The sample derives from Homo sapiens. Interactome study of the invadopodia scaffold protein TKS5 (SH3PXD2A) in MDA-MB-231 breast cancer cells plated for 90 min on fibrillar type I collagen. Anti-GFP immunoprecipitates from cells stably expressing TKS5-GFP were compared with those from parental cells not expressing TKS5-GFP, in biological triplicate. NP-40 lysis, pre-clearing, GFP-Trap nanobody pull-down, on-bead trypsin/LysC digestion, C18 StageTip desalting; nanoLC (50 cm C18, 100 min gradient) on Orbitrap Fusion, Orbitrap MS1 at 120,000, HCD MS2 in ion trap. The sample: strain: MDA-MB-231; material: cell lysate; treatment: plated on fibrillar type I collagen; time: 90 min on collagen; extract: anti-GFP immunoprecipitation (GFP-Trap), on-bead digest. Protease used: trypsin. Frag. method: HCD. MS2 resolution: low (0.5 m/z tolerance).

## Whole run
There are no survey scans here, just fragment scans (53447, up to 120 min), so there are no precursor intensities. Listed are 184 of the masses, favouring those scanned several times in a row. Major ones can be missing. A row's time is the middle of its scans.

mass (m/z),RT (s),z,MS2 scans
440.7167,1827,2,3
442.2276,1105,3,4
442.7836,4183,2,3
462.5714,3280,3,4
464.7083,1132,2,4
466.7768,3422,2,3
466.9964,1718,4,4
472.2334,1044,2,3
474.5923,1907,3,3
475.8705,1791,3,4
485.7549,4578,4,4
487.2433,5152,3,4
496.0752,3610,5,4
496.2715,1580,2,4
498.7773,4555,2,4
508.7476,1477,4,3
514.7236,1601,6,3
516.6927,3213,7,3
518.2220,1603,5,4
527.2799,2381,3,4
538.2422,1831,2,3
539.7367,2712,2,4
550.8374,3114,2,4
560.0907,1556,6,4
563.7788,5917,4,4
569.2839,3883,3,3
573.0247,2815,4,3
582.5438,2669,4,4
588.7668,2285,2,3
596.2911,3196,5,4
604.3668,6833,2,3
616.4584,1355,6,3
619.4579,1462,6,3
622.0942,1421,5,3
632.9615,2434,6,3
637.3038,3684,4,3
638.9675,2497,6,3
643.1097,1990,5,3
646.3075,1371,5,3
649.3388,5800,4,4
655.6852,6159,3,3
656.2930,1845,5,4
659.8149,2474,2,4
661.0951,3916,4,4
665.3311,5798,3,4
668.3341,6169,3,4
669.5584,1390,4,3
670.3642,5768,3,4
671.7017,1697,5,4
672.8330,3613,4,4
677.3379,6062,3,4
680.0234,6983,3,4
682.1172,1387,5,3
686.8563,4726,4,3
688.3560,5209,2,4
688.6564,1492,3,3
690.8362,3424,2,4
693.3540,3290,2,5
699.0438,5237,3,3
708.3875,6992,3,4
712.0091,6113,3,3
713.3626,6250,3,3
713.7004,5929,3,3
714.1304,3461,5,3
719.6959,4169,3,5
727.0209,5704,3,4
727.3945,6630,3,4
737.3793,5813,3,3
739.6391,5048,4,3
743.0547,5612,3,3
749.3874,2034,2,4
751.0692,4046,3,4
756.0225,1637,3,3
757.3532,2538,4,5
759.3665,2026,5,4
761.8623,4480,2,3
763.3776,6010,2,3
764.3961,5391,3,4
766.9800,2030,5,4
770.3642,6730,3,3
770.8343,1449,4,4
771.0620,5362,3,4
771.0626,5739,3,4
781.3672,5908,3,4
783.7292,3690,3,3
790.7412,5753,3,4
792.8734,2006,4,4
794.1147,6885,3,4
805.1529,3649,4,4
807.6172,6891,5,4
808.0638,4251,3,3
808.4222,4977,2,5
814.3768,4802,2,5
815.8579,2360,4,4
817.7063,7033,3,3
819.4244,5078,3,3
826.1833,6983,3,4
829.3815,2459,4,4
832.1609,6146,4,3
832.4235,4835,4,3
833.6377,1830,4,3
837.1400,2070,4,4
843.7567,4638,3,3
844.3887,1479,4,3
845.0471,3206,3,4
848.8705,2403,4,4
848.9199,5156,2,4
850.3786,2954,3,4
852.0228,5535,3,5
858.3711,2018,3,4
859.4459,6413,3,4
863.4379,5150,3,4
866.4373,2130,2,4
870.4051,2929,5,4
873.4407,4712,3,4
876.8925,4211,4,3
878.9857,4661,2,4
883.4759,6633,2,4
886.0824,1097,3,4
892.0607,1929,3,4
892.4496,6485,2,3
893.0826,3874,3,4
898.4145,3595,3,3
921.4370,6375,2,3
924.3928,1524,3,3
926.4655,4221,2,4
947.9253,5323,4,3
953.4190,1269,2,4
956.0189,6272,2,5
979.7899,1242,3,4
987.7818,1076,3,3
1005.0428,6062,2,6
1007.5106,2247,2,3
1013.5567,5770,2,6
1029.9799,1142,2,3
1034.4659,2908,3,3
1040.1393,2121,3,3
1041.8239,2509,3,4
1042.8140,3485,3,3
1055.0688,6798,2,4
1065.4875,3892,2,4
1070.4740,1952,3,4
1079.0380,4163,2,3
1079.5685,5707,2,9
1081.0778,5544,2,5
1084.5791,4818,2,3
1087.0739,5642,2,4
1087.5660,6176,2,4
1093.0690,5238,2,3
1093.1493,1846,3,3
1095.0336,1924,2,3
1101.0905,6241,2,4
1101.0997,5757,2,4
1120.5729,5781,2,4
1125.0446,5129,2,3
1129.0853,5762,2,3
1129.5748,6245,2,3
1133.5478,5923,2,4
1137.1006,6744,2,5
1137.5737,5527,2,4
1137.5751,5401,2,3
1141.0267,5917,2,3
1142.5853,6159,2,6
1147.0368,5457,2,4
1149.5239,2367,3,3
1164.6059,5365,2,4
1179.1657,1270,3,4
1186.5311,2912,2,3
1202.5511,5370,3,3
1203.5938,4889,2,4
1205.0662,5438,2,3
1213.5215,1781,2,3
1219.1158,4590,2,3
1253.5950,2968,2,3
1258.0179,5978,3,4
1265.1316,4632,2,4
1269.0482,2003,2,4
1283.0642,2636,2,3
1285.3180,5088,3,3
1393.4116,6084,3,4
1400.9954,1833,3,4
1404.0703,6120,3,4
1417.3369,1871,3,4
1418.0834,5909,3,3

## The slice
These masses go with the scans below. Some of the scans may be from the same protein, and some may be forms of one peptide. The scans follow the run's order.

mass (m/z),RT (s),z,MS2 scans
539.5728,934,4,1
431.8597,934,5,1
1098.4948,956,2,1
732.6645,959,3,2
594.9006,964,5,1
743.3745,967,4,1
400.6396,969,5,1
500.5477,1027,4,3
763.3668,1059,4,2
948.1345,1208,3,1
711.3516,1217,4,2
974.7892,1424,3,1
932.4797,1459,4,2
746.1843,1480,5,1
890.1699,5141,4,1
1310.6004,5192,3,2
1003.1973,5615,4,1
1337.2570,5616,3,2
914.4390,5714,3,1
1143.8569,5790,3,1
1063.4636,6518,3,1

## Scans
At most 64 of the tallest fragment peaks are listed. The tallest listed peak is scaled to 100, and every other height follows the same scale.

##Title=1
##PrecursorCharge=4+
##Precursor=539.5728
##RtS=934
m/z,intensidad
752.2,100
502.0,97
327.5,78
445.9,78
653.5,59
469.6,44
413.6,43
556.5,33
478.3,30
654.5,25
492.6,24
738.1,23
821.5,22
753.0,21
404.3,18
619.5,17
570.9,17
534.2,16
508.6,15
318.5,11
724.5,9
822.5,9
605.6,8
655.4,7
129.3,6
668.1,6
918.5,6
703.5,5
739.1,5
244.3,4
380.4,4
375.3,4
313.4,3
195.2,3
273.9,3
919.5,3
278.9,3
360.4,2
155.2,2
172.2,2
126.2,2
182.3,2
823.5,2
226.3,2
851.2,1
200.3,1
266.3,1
Candidate: RTSTLTRPKVPPPAPPSKPK (90%)
Interpreted peaks:
244.3 y2
278.9 y5 2+
327.5 y6 2+
413.6 b11 3+
445.9 b12 3+
478.3 b13 3+
502.0 b14 3+
508.6 y10 2+
534.2 b15 3+
556.5 y5
570.9 b10 2+ or y16 3+
619.5 b11 2+
653.5 y6
654.5 y6 isotope
668.1 b12 2+
724.5 y7
752.2 b14 2+
821.5 y8
822.5 y8 isotope
918.5 y9
919.5 y9 isotope

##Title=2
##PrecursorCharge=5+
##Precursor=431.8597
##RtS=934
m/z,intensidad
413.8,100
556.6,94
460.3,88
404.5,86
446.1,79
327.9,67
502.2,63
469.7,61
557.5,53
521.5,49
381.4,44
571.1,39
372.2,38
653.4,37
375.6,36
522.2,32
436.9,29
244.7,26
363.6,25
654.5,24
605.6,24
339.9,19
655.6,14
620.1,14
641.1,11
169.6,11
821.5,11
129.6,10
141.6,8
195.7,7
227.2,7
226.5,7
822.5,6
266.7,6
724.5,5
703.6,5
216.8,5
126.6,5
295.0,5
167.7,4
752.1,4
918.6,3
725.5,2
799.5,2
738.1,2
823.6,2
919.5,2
Same neutral mass as scan 1, at another charge and at about the same time. Shared peaks include scan 1's b14 2+, y5, y6, y7, y8 and y9.
Candidate: RTSTLTRPKVPPPAPPSKPK (99%)
Interpreted peaks:
129.6 b2 2+
227.2 y2-NH3
372.2 y3
446.1 b4 or b12 3+
521.5 b9 2+
556.6 y5
571.1 b10 2+
653.4 y6
724.5 y7
725.5 y7 isotope
752.1 b14 2+
821.5 y8
822.5 y8 isotope
918.6 y9
919.5 y9 isotope

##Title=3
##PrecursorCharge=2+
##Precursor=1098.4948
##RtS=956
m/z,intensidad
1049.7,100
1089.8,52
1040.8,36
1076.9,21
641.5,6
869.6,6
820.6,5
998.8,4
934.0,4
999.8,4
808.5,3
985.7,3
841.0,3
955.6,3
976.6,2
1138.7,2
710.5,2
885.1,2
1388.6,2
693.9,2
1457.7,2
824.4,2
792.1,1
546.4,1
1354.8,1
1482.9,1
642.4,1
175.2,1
Candidate: EAEEGPTGASESQDS(ph)PRKLK (95%)
Interpreted peaks:
641.5 y5
642.4 y5 isotope
710.5 y6-H3PO4
808.5 y6
820.6 y16-H3PO4 2+
824.4 b9-H2O
841.0 y15 2+
869.6 y16 2+
885.1 y17-H3PO4 2+
934.0 y17 2+
976.6 b19-H3PO4 2+
998.8 y18 2+
1040.8 y9-H3PO4
1049.7 prec-H3PO4 2+
1089.8 prec-H2O 2+
1138.7 y9
1388.6 b14
1457.7 b15-H3PO4

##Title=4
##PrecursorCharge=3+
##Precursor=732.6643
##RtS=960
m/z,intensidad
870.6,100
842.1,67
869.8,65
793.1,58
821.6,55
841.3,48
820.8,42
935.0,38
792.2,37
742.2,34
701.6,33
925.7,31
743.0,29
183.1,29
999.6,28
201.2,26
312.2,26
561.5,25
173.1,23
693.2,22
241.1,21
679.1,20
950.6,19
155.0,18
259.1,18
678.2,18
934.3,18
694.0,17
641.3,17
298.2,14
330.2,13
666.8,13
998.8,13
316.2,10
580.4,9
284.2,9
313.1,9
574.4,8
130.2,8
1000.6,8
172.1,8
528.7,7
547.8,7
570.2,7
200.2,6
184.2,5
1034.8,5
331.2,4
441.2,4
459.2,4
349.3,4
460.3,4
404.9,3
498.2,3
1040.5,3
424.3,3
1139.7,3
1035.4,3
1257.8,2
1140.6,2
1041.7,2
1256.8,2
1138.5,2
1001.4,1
The same neutral mass as scan 3, at another charge and at about the same time. Shared peaks include that scan's y5, y9, y15 2+, y16 2+, y17 2+ and y18 2+.
Candidate: EAEEGPTGASESQDS(ph)PRKLK (90%)
Interpreted peaks:
130.2 y1-NH3
173.1 a2
183.1 b2-H2O
201.2 b2
312.2 b3-H2O
330.2 b3
404.9 y6 2+
441.2 b4-H2O
459.2 b4
498.2 b5-H2O
641.3 y5
678.2 y11 2+
693.2 y13-H3PO4 2+
742.2 y13 2+
792.2 y14 2+ or y15-H3PO4 2+
820.8 y16-H3PO4 2+
841.3 y15 2+
869.8 y16 2+
934.3 y17 2+
998.8 y18 2+
1138.5 y9
1256.8 y11-H3PO4

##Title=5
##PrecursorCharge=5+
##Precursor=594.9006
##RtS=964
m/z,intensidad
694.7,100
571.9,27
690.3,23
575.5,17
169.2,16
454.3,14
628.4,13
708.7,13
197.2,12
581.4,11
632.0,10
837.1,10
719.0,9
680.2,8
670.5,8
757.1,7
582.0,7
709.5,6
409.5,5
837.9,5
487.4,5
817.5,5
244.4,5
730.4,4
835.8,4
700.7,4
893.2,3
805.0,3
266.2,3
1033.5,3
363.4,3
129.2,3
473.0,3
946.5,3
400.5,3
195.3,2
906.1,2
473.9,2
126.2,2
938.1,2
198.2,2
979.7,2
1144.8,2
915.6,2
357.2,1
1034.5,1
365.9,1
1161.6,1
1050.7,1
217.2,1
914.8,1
Candidate: VPPPAPPSKPKEAEEGPTGASESQDSPRK (99%)
Interpreted peaks:
129.2 y1-H2O
169.2 a2
197.2 b2
244.4 y4 2+
266.2 a3
400.5 y3
409.5 y7 2+
473.0 y14 3+
487.4 y4
581.4 y11 2+
628.4 a7
632.0 y12 2+
680.2 y13 2+
694.7 y20-H2O 3+
708.7 y14 2+
719.0 b22 3+
730.4 y6
805.0 y23 3+
817.5 y7
893.2 y26 3+
946.5 y8
1033.5 y9
1034.5 y9 isotope

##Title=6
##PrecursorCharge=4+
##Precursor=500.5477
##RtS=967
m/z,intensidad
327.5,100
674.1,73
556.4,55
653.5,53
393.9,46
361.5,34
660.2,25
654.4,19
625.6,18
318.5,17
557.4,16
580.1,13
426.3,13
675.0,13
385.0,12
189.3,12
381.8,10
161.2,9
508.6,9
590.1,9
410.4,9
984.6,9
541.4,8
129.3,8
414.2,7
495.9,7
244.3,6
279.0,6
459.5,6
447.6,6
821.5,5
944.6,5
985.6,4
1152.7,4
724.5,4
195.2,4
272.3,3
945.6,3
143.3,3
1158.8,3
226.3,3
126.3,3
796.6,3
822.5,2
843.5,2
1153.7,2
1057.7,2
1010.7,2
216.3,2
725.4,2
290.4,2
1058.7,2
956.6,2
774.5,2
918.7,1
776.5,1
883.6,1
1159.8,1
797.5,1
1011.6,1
Relative to scan 1, this peptide measures about 156.10 Da lighter. The peaks in common include scan 1's y2, y5, y6, y6 2+, y7, y8, y9 and y10 2+. Moved by the same mass, divided by the ion's charge: scan 1's b11 2+ to 541.4 (b10 2+ here), b11 3+ to 361.5 (b10 3+ here), b12 2+ to 590.1 (b11 2+ here), b12 3+ to 393.9 (b11 3+ here), b13 3+ to 426.3 (b12 3+ here).
Candidate: TSTLTRPKVPPPAPPSKPK (99%)
Interpreted peaks:
161.2 a2
189.3 b2
244.3 y2
327.5 y6 2+
361.5 b10 3+
393.9 b11 3+
426.3 b12 3+
508.6 y10 2+
541.4 b10 2+
556.4 y5
557.4 y5 isotope
590.1 b11 2+
653.5 y6
654.4 y6 isotope
674.1 b13 2+
724.5 y7
725.4 y7 isotope
821.5 y8
822.5 y8 isotope
918.7 y9
984.6 b9
985.6 b9 isotope

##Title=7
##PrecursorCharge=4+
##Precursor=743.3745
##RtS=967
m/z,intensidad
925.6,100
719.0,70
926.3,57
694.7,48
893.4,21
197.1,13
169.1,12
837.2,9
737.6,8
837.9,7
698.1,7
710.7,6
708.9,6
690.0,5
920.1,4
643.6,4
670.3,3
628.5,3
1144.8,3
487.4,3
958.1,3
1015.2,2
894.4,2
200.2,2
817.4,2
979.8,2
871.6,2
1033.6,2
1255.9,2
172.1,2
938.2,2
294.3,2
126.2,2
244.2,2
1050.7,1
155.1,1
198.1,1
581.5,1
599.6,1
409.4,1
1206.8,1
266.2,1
The same neutral mass as scan 5, in a different charge state and at about the same time. Recurring here: that scan's b2, b22 3+, y4, y14 2+ and y26 3+.
Candidate: VPPPAPPSKPKEAEEGPTGASESQDSPRK (99%)
Interpreted peaks:
169.1 a2
197.1 b2
487.4 y4
628.5 a7
694.7 y20-H2O 3+
708.9 y14 2+
719.0 b22 3+
737.6 y21-H2O 3+
837.2 y24 3+
837.9 y16 2+
893.4 y26 3+
958.1 y28 3+

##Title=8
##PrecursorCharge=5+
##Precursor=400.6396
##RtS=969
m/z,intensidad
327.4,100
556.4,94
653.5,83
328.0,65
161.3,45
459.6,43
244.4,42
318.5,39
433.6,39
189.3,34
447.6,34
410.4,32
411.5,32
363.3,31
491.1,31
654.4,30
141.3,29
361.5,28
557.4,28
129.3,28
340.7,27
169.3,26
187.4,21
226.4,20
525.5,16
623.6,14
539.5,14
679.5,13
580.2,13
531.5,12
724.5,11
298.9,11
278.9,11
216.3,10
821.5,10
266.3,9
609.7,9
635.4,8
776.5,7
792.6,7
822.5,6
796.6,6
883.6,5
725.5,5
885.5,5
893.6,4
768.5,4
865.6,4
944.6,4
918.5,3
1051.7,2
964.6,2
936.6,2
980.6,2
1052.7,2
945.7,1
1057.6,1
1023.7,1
Same neutral mass as scan 6, at another charge and at about the same time. Shared peaks include that scan's b2, b10 3+, y2, y5, y6, y6 2+, y7 and y8.
Candidate: TSTLTRPKVPPPAPPSKPK (99%)
Interpreted peaks:
129.3 y1-H2O
161.3 a2
189.3 b2
226.4 y2-H2O
244.4 y2
278.9 y5 2+
327.4 y6 2+
361.5 b10 3+
447.6 y13 3+
459.6 y4
539.5 y5-NH3
556.4 y5
557.4 y5 isotope
635.4 y6-H2O
653.5 y6
654.4 y6 isotope
724.5 y7
725.5 y7 isotope
821.5 y8
822.5 y8 isotope
885.5 b8

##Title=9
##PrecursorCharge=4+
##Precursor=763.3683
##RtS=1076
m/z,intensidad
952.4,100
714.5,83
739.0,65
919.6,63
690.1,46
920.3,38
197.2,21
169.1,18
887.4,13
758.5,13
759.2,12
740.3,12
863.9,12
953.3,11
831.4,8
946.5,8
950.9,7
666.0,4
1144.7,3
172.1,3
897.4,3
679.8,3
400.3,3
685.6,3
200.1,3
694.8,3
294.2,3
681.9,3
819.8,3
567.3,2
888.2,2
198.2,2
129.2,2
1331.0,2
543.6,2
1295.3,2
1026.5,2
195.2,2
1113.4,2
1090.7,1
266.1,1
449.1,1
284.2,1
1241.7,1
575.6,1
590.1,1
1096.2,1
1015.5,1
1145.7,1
Compared with scan 7, the neutral mass is about 79.98 Da heavier. The peaks in common include that scan's b2. Moved by the same mass, divided by the ion's charge: that scan's y4 to 567.3, y24 3+ to 863.9.
Candidate: VPPPAPPSKPKEAEEGPTGASESQDS(ph)PRK (95%)
Interpreted peaks:
129.2 y1-H2O
169.1 a2
197.2 b2
294.2 b3
567.3 y4
739.0 prec-H3PO4 4+
831.4 y24-H3PO4 3+ or y23 3+
863.9 y24 3+
887.4 y25 3+ or y26-H3PO4 3+
897.4 y7
919.6 y27-H3PO4 3+ or y26 3+
952.4 y27 3+
1015.5 y9-H3PO4
1026.5 y8

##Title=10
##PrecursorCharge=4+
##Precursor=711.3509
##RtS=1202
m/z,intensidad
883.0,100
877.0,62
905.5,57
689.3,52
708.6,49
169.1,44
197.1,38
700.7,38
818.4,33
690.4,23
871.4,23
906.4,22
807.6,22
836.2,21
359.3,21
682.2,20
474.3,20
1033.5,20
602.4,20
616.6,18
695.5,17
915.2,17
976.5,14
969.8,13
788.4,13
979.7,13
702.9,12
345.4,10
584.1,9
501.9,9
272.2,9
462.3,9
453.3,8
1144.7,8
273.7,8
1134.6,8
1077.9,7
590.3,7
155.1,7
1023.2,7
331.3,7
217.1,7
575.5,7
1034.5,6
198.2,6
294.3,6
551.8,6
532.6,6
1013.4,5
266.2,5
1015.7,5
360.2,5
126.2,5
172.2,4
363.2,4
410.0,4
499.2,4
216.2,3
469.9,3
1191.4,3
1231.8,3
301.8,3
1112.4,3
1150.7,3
Compared with scan 5, this peptide measures about 128.09 Da lighter. Shared peaks include scan 5's b2. Shifted by that mass, divided by the ion's charge: scan 5's y3 to 272.2 (y2 here), y4 to 359.3 (y3 here), y6 to 602.4 (y5 here), y7 to 689.3 (y6 here), y7 2+ to 345.4 (y6 2+ here).
Candidate: VPPPAPPSKPKEAEEGPTGASESQDSPR (99%)
Interpreted peaks:
169.1 a2
197.1 b2
266.2 a3
272.2 y2
294.3 b3
301.8 y5 2+
345.4 y6 2+
359.3 y3
360.2 y3 isotope
453.3 y8 2+
462.3 b5
474.3 y4
602.4 y5
616.6 y12 2+
689.3 y6
690.4 y6 isotope
700.7 y20 3+
818.4 y7
883.0 y26 3+
905.5 y8 or b18 2+
915.2 y27 3+
969.8 b20 2+
976.5 y9
1013.4 b21 2+
1033.5 y10
1034.5 y10 isotope
1077.9 b22 2+
1134.6 y11
1191.4 y23 2+
1231.8 y12

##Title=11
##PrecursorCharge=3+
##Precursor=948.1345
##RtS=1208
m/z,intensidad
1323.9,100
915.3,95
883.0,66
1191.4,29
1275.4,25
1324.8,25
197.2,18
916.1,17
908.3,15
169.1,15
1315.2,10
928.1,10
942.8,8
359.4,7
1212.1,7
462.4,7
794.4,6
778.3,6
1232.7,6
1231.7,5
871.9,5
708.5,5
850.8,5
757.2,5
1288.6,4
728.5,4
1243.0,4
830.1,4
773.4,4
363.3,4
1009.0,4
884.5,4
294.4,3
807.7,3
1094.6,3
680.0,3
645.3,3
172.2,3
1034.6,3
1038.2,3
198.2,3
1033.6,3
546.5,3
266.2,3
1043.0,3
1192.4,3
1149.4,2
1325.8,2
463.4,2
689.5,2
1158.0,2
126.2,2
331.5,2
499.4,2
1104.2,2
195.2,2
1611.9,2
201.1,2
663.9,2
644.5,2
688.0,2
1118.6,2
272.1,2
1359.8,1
The same neutral mass as scan 10, at another charge and at about the same time. Recurring here: that scan's b5, y3, y6, y10, y12, y23 2+, y26 3+ and y27 3+.
Candidate: VPPPAPPSKPKEAEEGPTGASESQDSPR (90%)
Interpreted peaks:
169.1 a2
197.2 b2
294.4 b3
359.4 y3
363.3 a4
462.4 b5
463.4 b5 isotope
689.5 y6
778.3 b15 2+
883.0 y26 3+
915.3 y27 3+
1033.6 y10
1191.4 y23 2+
1231.7 y12
1275.4 y25 2+
1288.6 y13
1323.9 y26 2+
1611.9 b16

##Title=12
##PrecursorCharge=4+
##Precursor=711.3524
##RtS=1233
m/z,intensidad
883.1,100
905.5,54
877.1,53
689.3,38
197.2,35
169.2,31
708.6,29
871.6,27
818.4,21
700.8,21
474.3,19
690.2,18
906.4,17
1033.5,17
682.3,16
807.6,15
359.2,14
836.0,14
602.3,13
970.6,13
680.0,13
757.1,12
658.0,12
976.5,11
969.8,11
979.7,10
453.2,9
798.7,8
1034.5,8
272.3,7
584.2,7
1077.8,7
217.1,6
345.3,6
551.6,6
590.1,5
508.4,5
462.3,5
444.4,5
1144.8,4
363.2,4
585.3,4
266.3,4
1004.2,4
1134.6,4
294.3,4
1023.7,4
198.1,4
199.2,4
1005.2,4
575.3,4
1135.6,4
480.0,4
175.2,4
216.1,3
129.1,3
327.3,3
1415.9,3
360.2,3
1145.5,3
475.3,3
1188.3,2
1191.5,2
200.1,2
Same neutral mass as scan 11, in a different charge state and at about the same time. Recurring here: that scan's b2, b3, b5, y3, y6, y10 and y26 3+.
Candidate: VPPPAPPSKPKEAEEGPTGASESQDSPR (99%)
Interpreted peaks:
169.2 a2
175.2 y1
197.2 b2
266.3 a3
272.3 y2
294.3 b3
345.3 y6 2+
359.2 y3
360.2 y3 isotope
453.2 y8 2+
462.3 b5
474.3 y4
475.3 y4 isotope
602.3 y5
658.0 y19 3+
689.3 y6
690.2 y6 isotope
818.4 y7
871.6 b9
883.1 y26 3+
905.5 y8 or b18 2+
969.8 b20 2+
976.5 y9
1004.2 b21-H2O 2+
1033.5 y10
1034.5 y10 isotope
1077.8 b22 2+
1134.6 y11
1135.6 y11 isotope

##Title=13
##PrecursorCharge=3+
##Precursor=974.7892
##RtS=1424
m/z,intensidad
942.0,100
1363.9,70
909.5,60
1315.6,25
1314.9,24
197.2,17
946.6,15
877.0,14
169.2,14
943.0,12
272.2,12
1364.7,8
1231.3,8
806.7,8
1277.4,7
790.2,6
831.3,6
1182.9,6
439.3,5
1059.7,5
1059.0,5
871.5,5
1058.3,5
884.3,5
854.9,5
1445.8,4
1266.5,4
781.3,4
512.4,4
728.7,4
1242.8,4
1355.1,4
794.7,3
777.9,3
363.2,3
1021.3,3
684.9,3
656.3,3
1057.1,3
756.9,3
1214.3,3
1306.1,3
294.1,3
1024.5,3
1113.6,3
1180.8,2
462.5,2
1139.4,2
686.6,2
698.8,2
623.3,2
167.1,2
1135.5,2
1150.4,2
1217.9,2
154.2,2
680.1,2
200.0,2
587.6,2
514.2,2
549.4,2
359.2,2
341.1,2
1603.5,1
Candidate: VPPPAPPSKPKEAEEGPTGASESQDS(ph)PR (45%) / VPPPAPPSKPKEAEEGPTGASES(ph)QDSPR (30%) / VPPPAPPSKPKEAEEGPTGAS(ph)ESQDSPR (15%)
Same sequence; the site is what is uncertain.
Interpreted peaks for the leading candidate:
169.2 a2
197.2 b2
272.2 y2
294.1 b3
341.1 y3-H3PO4
439.3 y3
777.9 b15 2+
806.7 b16 2+
854.9 b17 2+
871.5 b9
877.0 y26-H3PO4 3+ or y25 3+
909.5 y26 3+ or y27-H3PO4 3+
1113.6 y10
1214.3 y11
1231.3 y23 2+
1242.8 b25 2+
1277.4 b26-H3PO4 2+
1306.1 y25-H2O 2+
1314.9 y26-H3PO4 2+
1363.9 y26 2+

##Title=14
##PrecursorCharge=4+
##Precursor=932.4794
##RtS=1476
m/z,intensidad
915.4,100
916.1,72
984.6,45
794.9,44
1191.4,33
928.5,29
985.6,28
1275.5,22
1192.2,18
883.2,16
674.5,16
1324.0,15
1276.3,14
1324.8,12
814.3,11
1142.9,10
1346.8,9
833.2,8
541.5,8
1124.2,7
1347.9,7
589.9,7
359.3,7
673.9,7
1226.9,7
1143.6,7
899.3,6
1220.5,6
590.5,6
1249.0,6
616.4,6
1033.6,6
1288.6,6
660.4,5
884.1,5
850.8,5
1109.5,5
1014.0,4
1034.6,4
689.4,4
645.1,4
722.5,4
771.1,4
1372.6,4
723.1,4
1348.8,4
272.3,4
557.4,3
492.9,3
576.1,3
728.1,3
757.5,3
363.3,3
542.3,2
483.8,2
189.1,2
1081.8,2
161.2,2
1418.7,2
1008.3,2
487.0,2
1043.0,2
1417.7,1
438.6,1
Compared with scan 11, this peptide measures about 884.51 Da heavier. Recurring here: scan 11's y6, y10, y13, y23 2+, y25 2+, y26 2+, y26 3+ and y27 3+. Moved by the same mass, divided by the ion's charge: that scan's b2 to 1081.8 (b10 here), b5 to 1346.8 (b13 here), b15 2+ to 1220.5 (b23 2+ here).
Candidate: TSTLTRPKVPPPAPPSKPKEAEEGPTGASESQDSPR (98%)
Interpreted peaks:
161.2 a2
189.1 b2
359.3 y3
492.9 b9 2+
541.5 b10 2+
589.9 b11 2+
616.4 y12 2+
660.4 b6
673.9 b13 2+
689.4 y6
757.5 b7
794.9 y23 3+
833.2 b24 3+
883.2 y26 3+
915.4 y27 3+
984.6 b9
985.6 b9 isotope
1033.6 y10
1034.6 y10 isotope
1081.8 b10
1142.9 y22 2+
1191.4 y23 2+
1220.5 b23 2+
1226.9 y24 2+
1249.0 b24 2+
1275.5 y25 2+
1288.6 y13
1324.0 y26 2+
1346.8 b13
1417.7 y14

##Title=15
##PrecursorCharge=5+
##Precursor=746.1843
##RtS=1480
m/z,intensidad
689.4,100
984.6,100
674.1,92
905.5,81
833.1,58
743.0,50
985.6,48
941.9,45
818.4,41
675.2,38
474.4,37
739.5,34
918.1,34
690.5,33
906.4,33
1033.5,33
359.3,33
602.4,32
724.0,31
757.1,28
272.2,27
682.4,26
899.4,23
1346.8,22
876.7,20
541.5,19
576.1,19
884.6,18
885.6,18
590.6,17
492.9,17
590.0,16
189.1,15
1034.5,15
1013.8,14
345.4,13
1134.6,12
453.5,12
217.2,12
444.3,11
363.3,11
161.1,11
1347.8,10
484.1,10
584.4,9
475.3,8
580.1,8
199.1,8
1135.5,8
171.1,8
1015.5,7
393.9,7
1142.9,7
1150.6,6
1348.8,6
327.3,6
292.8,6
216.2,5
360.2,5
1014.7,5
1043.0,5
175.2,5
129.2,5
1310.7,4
The same neutral mass as scan 14, at another charge and at about the same time. The peaks in common include scan 14's b11 2+, b13, b13 2+, b24 3+, y3, y6, y10 and y22 2+.
Candidate: TSTLTRPKVPPPAPPSKPKEAEEGPTGASESQDSPR (99%)
Interpreted peaks:
161.1 a2
171.1 b2-H2O
175.2 y1
189.1 b2
272.2 y2
345.4 y6 2+
359.3 y3
360.2 y3 isotope
453.5 y8 2+
474.4 y4
475.3 y4 isotope
492.9 b9 2+
541.5 b10 2+
584.4 y5-H2O
590.0 b11 2+
602.4 y5
674.1 b13 2+
689.4 y6
690.5 y6 isotope
739.5 b7-H2O
743.0 prec-H2O 5+
818.4 y7
833.1 b24 3+
905.5 y8
906.4 y8 isotope
918.1 b27 3+ or b18-H2O 2+
941.9 b28 3+
984.6 b9
985.6 b9 isotope
1013.8 b30 3+
1015.5 y10-H2O
1033.5 y10
1034.5 y10 isotope
1134.6 y11
1135.5 y11 isotope
1142.9 y22 2+
1346.8 b13

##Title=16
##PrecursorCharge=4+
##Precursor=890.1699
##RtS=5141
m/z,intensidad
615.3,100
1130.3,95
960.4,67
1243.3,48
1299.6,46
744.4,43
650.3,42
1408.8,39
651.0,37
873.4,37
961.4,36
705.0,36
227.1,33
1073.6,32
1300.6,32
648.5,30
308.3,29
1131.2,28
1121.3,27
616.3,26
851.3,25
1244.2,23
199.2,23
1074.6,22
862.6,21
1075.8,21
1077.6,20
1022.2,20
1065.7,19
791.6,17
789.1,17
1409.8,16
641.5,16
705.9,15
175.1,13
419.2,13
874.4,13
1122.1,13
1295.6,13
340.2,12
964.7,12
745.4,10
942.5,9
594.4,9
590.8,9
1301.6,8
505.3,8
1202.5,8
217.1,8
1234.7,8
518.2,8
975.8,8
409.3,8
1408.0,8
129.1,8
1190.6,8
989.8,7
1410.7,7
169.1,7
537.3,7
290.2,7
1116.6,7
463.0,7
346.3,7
Candidate: KLKYEEPEYDIPAFGFDSEPELSEEPVEDR (99%)
Interpreted peaks:
175.1 y1
290.2 y2
308.3 y5 2+
419.2 y3
518.2 y4
537.3 y9 2+
590.8 b9 2+
594.4 b15 3+
615.3 y5
616.3 y5 isotope
648.5 b10 2+
650.3 y11 2+
705.0 b11 2+
744.4 y6
745.4 y6 isotope
789.1 b13 2+
791.6 b6
862.6 b14 2+
873.4 y7
874.4 y7 isotope
942.5 y8-H2O
960.4 y8
961.4 y8 isotope
964.7 b16 2+
1022.2 b17 2+
1065.7 b18 2+
1073.6 y9
1074.6 y9 isotope
1121.3 b19-H2O 2+
1130.3 b19 2+
1202.5 y10
1243.3 b21 2+
1295.6 b10
1299.6 y11
1300.6 y11 isotope
1408.0 b24 2+
1408.8 b11
1409.8 b11 isotope

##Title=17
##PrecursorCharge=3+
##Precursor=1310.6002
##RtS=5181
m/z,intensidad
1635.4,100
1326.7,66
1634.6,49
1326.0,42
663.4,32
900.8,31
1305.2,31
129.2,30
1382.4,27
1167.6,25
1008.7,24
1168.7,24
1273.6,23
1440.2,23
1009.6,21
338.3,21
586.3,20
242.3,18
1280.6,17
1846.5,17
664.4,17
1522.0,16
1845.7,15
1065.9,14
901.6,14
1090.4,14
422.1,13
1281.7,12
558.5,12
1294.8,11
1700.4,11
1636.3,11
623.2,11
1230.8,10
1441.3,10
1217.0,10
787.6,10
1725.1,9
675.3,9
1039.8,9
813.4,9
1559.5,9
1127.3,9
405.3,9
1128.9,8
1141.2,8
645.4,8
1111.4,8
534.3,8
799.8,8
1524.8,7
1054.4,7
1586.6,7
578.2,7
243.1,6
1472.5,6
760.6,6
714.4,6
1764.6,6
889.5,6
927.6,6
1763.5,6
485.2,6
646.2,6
Candidate: LKYEEPEYDIPAFGFDSEPELSEEPVEDRASGER (90%)
Interpreted peaks:
242.3 b2
338.3 y6 2+
405.3 b3
534.3 b4
558.5 y10 2+
623.2 y11 2+
645.4 b5-H2O
663.4 b5
664.4 b5 isotope
675.3 y6
760.6 b6
787.6 y14 2+
889.5 b7
900.8 b15 2+ or y16 2+
1008.7 y18 2+
1065.9 y19 2+ or b18 2+
1167.6 b9
1280.6 b10
1281.7 b10 isotope
1326.0 y24 2+
1382.4 y25 2+
1634.6 y29 2+
1763.5 y31 2+

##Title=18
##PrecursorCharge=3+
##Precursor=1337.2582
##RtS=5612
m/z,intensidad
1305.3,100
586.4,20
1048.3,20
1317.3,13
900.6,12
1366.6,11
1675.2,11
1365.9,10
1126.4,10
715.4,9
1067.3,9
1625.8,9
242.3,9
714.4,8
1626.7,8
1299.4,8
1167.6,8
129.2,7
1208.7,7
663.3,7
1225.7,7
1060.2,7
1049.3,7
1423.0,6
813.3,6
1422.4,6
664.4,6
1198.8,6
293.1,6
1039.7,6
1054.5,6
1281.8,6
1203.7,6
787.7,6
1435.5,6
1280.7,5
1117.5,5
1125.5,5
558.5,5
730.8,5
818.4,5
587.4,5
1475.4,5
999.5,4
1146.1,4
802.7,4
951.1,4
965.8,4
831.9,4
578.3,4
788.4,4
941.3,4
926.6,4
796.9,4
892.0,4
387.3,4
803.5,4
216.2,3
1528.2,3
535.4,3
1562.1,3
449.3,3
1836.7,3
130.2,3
Compared with scan 17, this peptide measures about 79.97 Da heavier. Shared peaks include that scan's b2, b5, b9, b10, y10 2+ and y14 2+. Moved by the same mass, divided by the ion's charge: scan 17's y18 2+ to 1048.3, y24 2+ to 1365.9, y25 2+ to 1422.4.
Candidate: LKYEEPEYDIPAFGFDS(ph)EPELSEEPVEDRASGER (85%)
Interpreted peaks:
242.3 b2
387.3 b3-H2O
558.5 y10 2+
663.3 b5
730.8 y13 2+
787.7 y14 2+
900.6 b15 2+ or y16 2+
999.5 y18-H3PO4 2+
1039.7 y18-H2O 2+
1048.3 y18 2+
1167.6 b9
1203.7 b32-H3PO4 3+
1280.7 b10
1281.8 y22 2+
1317.3 y23 2+
1365.9 y24 2+
1422.4 y25 2+
1562.1 b27-H3PO4 2+
1625.8 y28 2+

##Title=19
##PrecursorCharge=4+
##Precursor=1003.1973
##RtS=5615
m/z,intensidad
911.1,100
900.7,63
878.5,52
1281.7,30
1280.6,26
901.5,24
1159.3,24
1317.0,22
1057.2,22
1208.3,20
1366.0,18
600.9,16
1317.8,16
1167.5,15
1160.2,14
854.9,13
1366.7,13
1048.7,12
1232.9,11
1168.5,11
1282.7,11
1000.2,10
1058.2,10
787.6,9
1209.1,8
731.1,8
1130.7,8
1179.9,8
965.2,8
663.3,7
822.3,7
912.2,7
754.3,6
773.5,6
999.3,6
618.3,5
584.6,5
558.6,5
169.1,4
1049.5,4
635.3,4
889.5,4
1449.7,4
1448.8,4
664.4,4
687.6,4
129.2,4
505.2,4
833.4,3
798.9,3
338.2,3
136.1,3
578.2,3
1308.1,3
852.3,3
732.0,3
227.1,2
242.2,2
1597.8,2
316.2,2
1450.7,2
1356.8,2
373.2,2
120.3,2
Same neutral mass as scan 18, at another charge and at about the same time. Shared peaks include that scan's b5, b9, b10, y13 2+, y14 2+, y18 2+, y22 2+ and y24 2+.
Candidate: LKYEEPEYDIPAFGFDS(ph)EPELSEEPVEDRASGER (98%)
Interpreted peaks:
120.3 immonium F
136.1 immonium Y
242.2 b2
338.2 y6 2+
635.3 a5
663.3 b5
664.4 b5 isotope
687.6 y12 2+
731.1 y13 2+
787.6 y14 2+
854.9 y22 3+
878.5 y23 3+
889.5 b7
900.7 b15 2+ or y16 2+
911.1 y24 3+
965.2 y17 2+
1048.7 y18 2+
1057.2 b18-H3PO4 2+ or y19-H3PO4 2+
1130.7 y20-H3PO4 2+
1159.3 y21-H3PO4 2+
1167.5 b9
1168.5 b9 isotope
1208.3 y21 2+
1232.9 y22-H3PO4 2+
1280.6 b10
1281.7 y22 2+
1308.1 y23-H2O 2+
1317.0 y23 2+ or y24-H3PO4 2+
1366.0 y24 2+
1448.8 b12
1449.7 b12 isotope

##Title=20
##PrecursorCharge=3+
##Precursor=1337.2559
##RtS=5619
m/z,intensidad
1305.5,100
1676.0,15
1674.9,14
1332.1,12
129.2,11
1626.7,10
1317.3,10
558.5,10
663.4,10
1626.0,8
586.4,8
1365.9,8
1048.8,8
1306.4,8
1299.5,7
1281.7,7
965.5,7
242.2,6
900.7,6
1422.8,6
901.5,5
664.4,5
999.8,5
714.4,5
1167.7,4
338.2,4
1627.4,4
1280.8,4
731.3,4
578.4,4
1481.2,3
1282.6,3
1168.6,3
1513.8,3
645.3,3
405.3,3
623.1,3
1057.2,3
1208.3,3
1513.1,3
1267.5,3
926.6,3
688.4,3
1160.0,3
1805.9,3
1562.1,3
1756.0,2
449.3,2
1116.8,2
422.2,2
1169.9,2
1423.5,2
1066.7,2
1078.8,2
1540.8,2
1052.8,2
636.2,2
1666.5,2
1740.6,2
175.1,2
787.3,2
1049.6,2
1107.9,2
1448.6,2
Same precursor as scan 18 and at about the same time. Shared peaks include scan 18's b9, b10, y10 2+, y18 2+, y22 2+, y23 2+, y24 2+ and y28 2+.
Candidate: LKYEEPEYDIPAFGFDS(ph)EPELSEEPVEDRASGER (90%)
Interpreted peaks:
175.1 y1
242.2 b2
338.2 y6 2+
405.3 b3
558.5 y10 2+
623.1 y11 2+
645.3 b5-H2O
663.4 b5
664.4 b5 isotope
999.8 y18-H3PO4 2+
1048.8 y18 2+
1167.7 b9
1168.6 b9 isotope
1208.3 y21 2+
1280.8 b10
1281.7 y22 2+
1317.3 y23 2+
1365.9 y24 2+
1562.1 b27-H3PO4 2+
1626.0 y28 2+

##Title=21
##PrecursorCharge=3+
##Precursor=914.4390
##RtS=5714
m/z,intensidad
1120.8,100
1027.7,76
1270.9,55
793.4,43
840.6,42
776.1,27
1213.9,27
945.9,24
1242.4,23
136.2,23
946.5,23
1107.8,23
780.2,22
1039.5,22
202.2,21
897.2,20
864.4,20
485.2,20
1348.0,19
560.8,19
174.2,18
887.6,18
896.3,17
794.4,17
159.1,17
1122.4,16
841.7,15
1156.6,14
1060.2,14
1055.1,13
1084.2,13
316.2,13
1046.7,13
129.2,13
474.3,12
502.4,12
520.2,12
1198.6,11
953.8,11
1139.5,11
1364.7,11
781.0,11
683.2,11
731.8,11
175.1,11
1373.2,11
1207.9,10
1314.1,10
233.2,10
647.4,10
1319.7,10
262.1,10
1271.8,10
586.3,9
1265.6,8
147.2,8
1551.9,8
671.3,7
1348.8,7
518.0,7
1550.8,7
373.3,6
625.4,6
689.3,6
Candidate: NSGGWWYVQIGEKEGWAPASYIDK (99%)
Interpreted peaks:
129.2 y1-H2O
136.2 immonium Y
147.2 y1
159.1 immonium W
174.2 a2
202.2 b2
262.1 y2
316.2 b4
474.3 a5
485.2 b5-NH3
502.4 b5
518.0 y14 3+
625.4 y5
671.3 b6-NH3
683.2 y12 2+
689.3 b12 2+
776.1 y14 2+
793.4 y7
794.4 y7 isotope
864.4 y8
887.6 y16-H2O 2+
896.3 y16 2+
945.9 y17 2+
1027.7 y18 2+
1107.8 y10
1120.8 y19 2+
1213.9 y20 2+
1242.4 y21 2+
1270.9 y22 2+
1314.1 y23 2+
1364.7 y12
1550.8 y14
1551.9 y14 isotope

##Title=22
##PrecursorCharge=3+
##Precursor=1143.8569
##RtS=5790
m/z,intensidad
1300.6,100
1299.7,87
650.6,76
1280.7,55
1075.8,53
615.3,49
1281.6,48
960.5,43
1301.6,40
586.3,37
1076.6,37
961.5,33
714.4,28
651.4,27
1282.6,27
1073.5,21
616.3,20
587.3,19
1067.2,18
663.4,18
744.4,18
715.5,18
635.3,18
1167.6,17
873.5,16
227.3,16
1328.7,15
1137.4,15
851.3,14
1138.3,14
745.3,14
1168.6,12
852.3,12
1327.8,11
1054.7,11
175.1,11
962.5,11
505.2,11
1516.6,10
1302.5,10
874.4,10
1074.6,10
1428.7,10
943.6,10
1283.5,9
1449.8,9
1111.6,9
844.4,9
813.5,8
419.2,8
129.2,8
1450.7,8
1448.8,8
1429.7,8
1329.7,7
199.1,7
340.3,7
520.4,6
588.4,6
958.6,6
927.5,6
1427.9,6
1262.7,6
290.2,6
Relative to scan 16, this peptide measures about 128.10 Da lighter. Recurring here: that scan's y3, y5, y6, y7, y8, y9, y11 and y11 2+. Moved by the same mass: scan 16's b6 to 663.4 (b5 here), b10 to 1167.6 (b9 here), b11 to 1280.7 (b10 here).
Candidate: LKYEEPEYDIPAFGFDSEPELSEEPVEDR (99%)
Interpreted peaks:
175.1 y1
290.2 y2
419.2 y3
615.3 y5
616.3 y5 isotope
650.6 y11 2+
663.4 b5
744.4 y6
873.5 y7
874.4 y7 isotope
960.5 y8
961.5 y8 isotope
1073.5 y9
1074.6 y9 isotope
1075.8 y19 2+
1167.6 b9
1168.6 b9 isotope
1280.7 b10
1281.6 b10 isotope
1299.7 y11
1428.7 y12
1429.7 y12 isotope

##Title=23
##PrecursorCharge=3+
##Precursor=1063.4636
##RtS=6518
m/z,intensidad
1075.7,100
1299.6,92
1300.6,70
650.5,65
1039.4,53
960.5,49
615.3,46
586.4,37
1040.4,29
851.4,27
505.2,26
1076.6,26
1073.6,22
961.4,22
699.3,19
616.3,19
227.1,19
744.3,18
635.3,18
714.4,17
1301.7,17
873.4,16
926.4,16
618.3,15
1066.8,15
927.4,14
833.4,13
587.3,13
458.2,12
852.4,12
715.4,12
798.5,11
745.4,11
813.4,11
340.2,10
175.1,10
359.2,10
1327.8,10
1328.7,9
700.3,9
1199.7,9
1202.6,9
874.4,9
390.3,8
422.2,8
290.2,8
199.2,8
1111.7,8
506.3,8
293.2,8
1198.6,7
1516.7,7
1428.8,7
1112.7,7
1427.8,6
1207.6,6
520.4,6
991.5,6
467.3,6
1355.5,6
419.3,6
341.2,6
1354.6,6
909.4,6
Against scan 22, the neutral mass is about 241.18 Da lighter. The peaks in common include that scan's y6, y7, y8, y9, y11, y11 2+, y12 and y19 2+. Shifted by that mass: that scan's b5 to 422.2 (b3 here), b9 to 926.4 (b7 here), b10 to 1039.4 (b8 here).
Candidate: YEEPEYDIPAFGFDSEPELSEEPVEDR (99%)
Interpreted peaks:
175.1 y1
290.2 y2
293.2 b2
419.3 y3
422.2 b3
520.4 b8 2+
615.3 y5
616.3 y5 isotope
650.5 y11 2+
744.3 y6
745.4 y6 isotope
873.4 y7
874.4 y7 isotope
926.4 b7
960.5 y8
961.4 y8 isotope
991.5 y17 2+
1039.4 b8
1040.4 b8 isotope
1073.6 y9
1075.7 y19 2+
1202.6 y10
1207.6 b10
1299.6 y11
1300.6 y11 isotope
1354.6 b11
1355.5 b11 isotope
1428.8 y12

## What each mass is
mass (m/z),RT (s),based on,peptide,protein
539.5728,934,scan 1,RTSTLTRPKVPPPAPPSKPK,SH3PXD2A
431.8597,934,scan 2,RTSTLTRPKVPPPAPPSKPK,SH3PXD2A
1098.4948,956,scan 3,EAEEGPTGASESQDS(ph)PRKLK,SH3PXD2A
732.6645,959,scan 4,EAEEGPTGASESQDS(ph)PRKLK,SH3PXD2A
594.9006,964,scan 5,VPPPAPPSKPKEAEEGPTGASESQDSPRK,SH3PXD2A
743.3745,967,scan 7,VPPPAPPSKPKEAEEGPTGASESQDSPRK,SH3PXD2A
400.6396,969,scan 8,TSTLTRPKVPPPAPPSKPK,SH3PXD2A
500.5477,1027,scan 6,TSTLTRPKVPPPAPPSKPK,SH3PXD2A
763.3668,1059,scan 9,VPPPAPPSKPKEAEEGPTGASESQDS(ph)PRK,SH3PXD2A
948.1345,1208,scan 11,VPPPAPPSKPKEAEEGPTGASESQDSPR,SH3PXD2A
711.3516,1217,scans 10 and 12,VPPPAPPSKPKEAEEGPTGASESQDSPR,SH3PXD2A
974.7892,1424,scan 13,VPPPAPPSKPKEAEEGPTGASESQDS(ph)PR (site uncertain),SH3PXD2A
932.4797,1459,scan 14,TSTLTRPKVPPPAPPSKPKEAEEGPTGASESQDSPR,SH3PXD2A
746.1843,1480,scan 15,TSTLTRPKVPPPAPPSKPKEAEEGPTGASESQDSPR,SH3PXD2A
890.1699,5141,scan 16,KLKYEEPEYDIPAFGFDSEPELSEEPVEDR,SH3PXD2A
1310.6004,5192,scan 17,LKYEEPEYDIPAFGFDSEPELSEEPVEDRASGER,SH3PXD2A
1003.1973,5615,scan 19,LKYEEPEYDIPAFGFDS(ph)EPELSEEPVEDRASGER,SH3PXD2A
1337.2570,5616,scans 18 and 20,LKYEEPEYDIPAFGFDS(ph)EPELSEEPVEDRASGER,SH3PXD2A
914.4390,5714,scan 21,NSGGWWYVQIGEKEGWAPASYIDK,SH3PXD2A
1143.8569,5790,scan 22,LKYEEPEYDIPAFGFDSEPELSEEPVEDR,SH3PXD2A
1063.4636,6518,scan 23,YEEPEYDIPAFGFDSEPELSEEPVEDR,SH3PXD2A

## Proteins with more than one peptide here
- Scans 1, 2, 3, 4, 5, 6, 7, 8, 9, 10, 11, 12, 13, 14, 15, 16, 17, 18, 19, 20, 21, 22 and 23: 11 peptides of SH3 and PX domain-containing protein 2A (SH3PXD2A, Q5TCZ1). These scans cover residues 481-504 and 513-584 of its 1133 residues.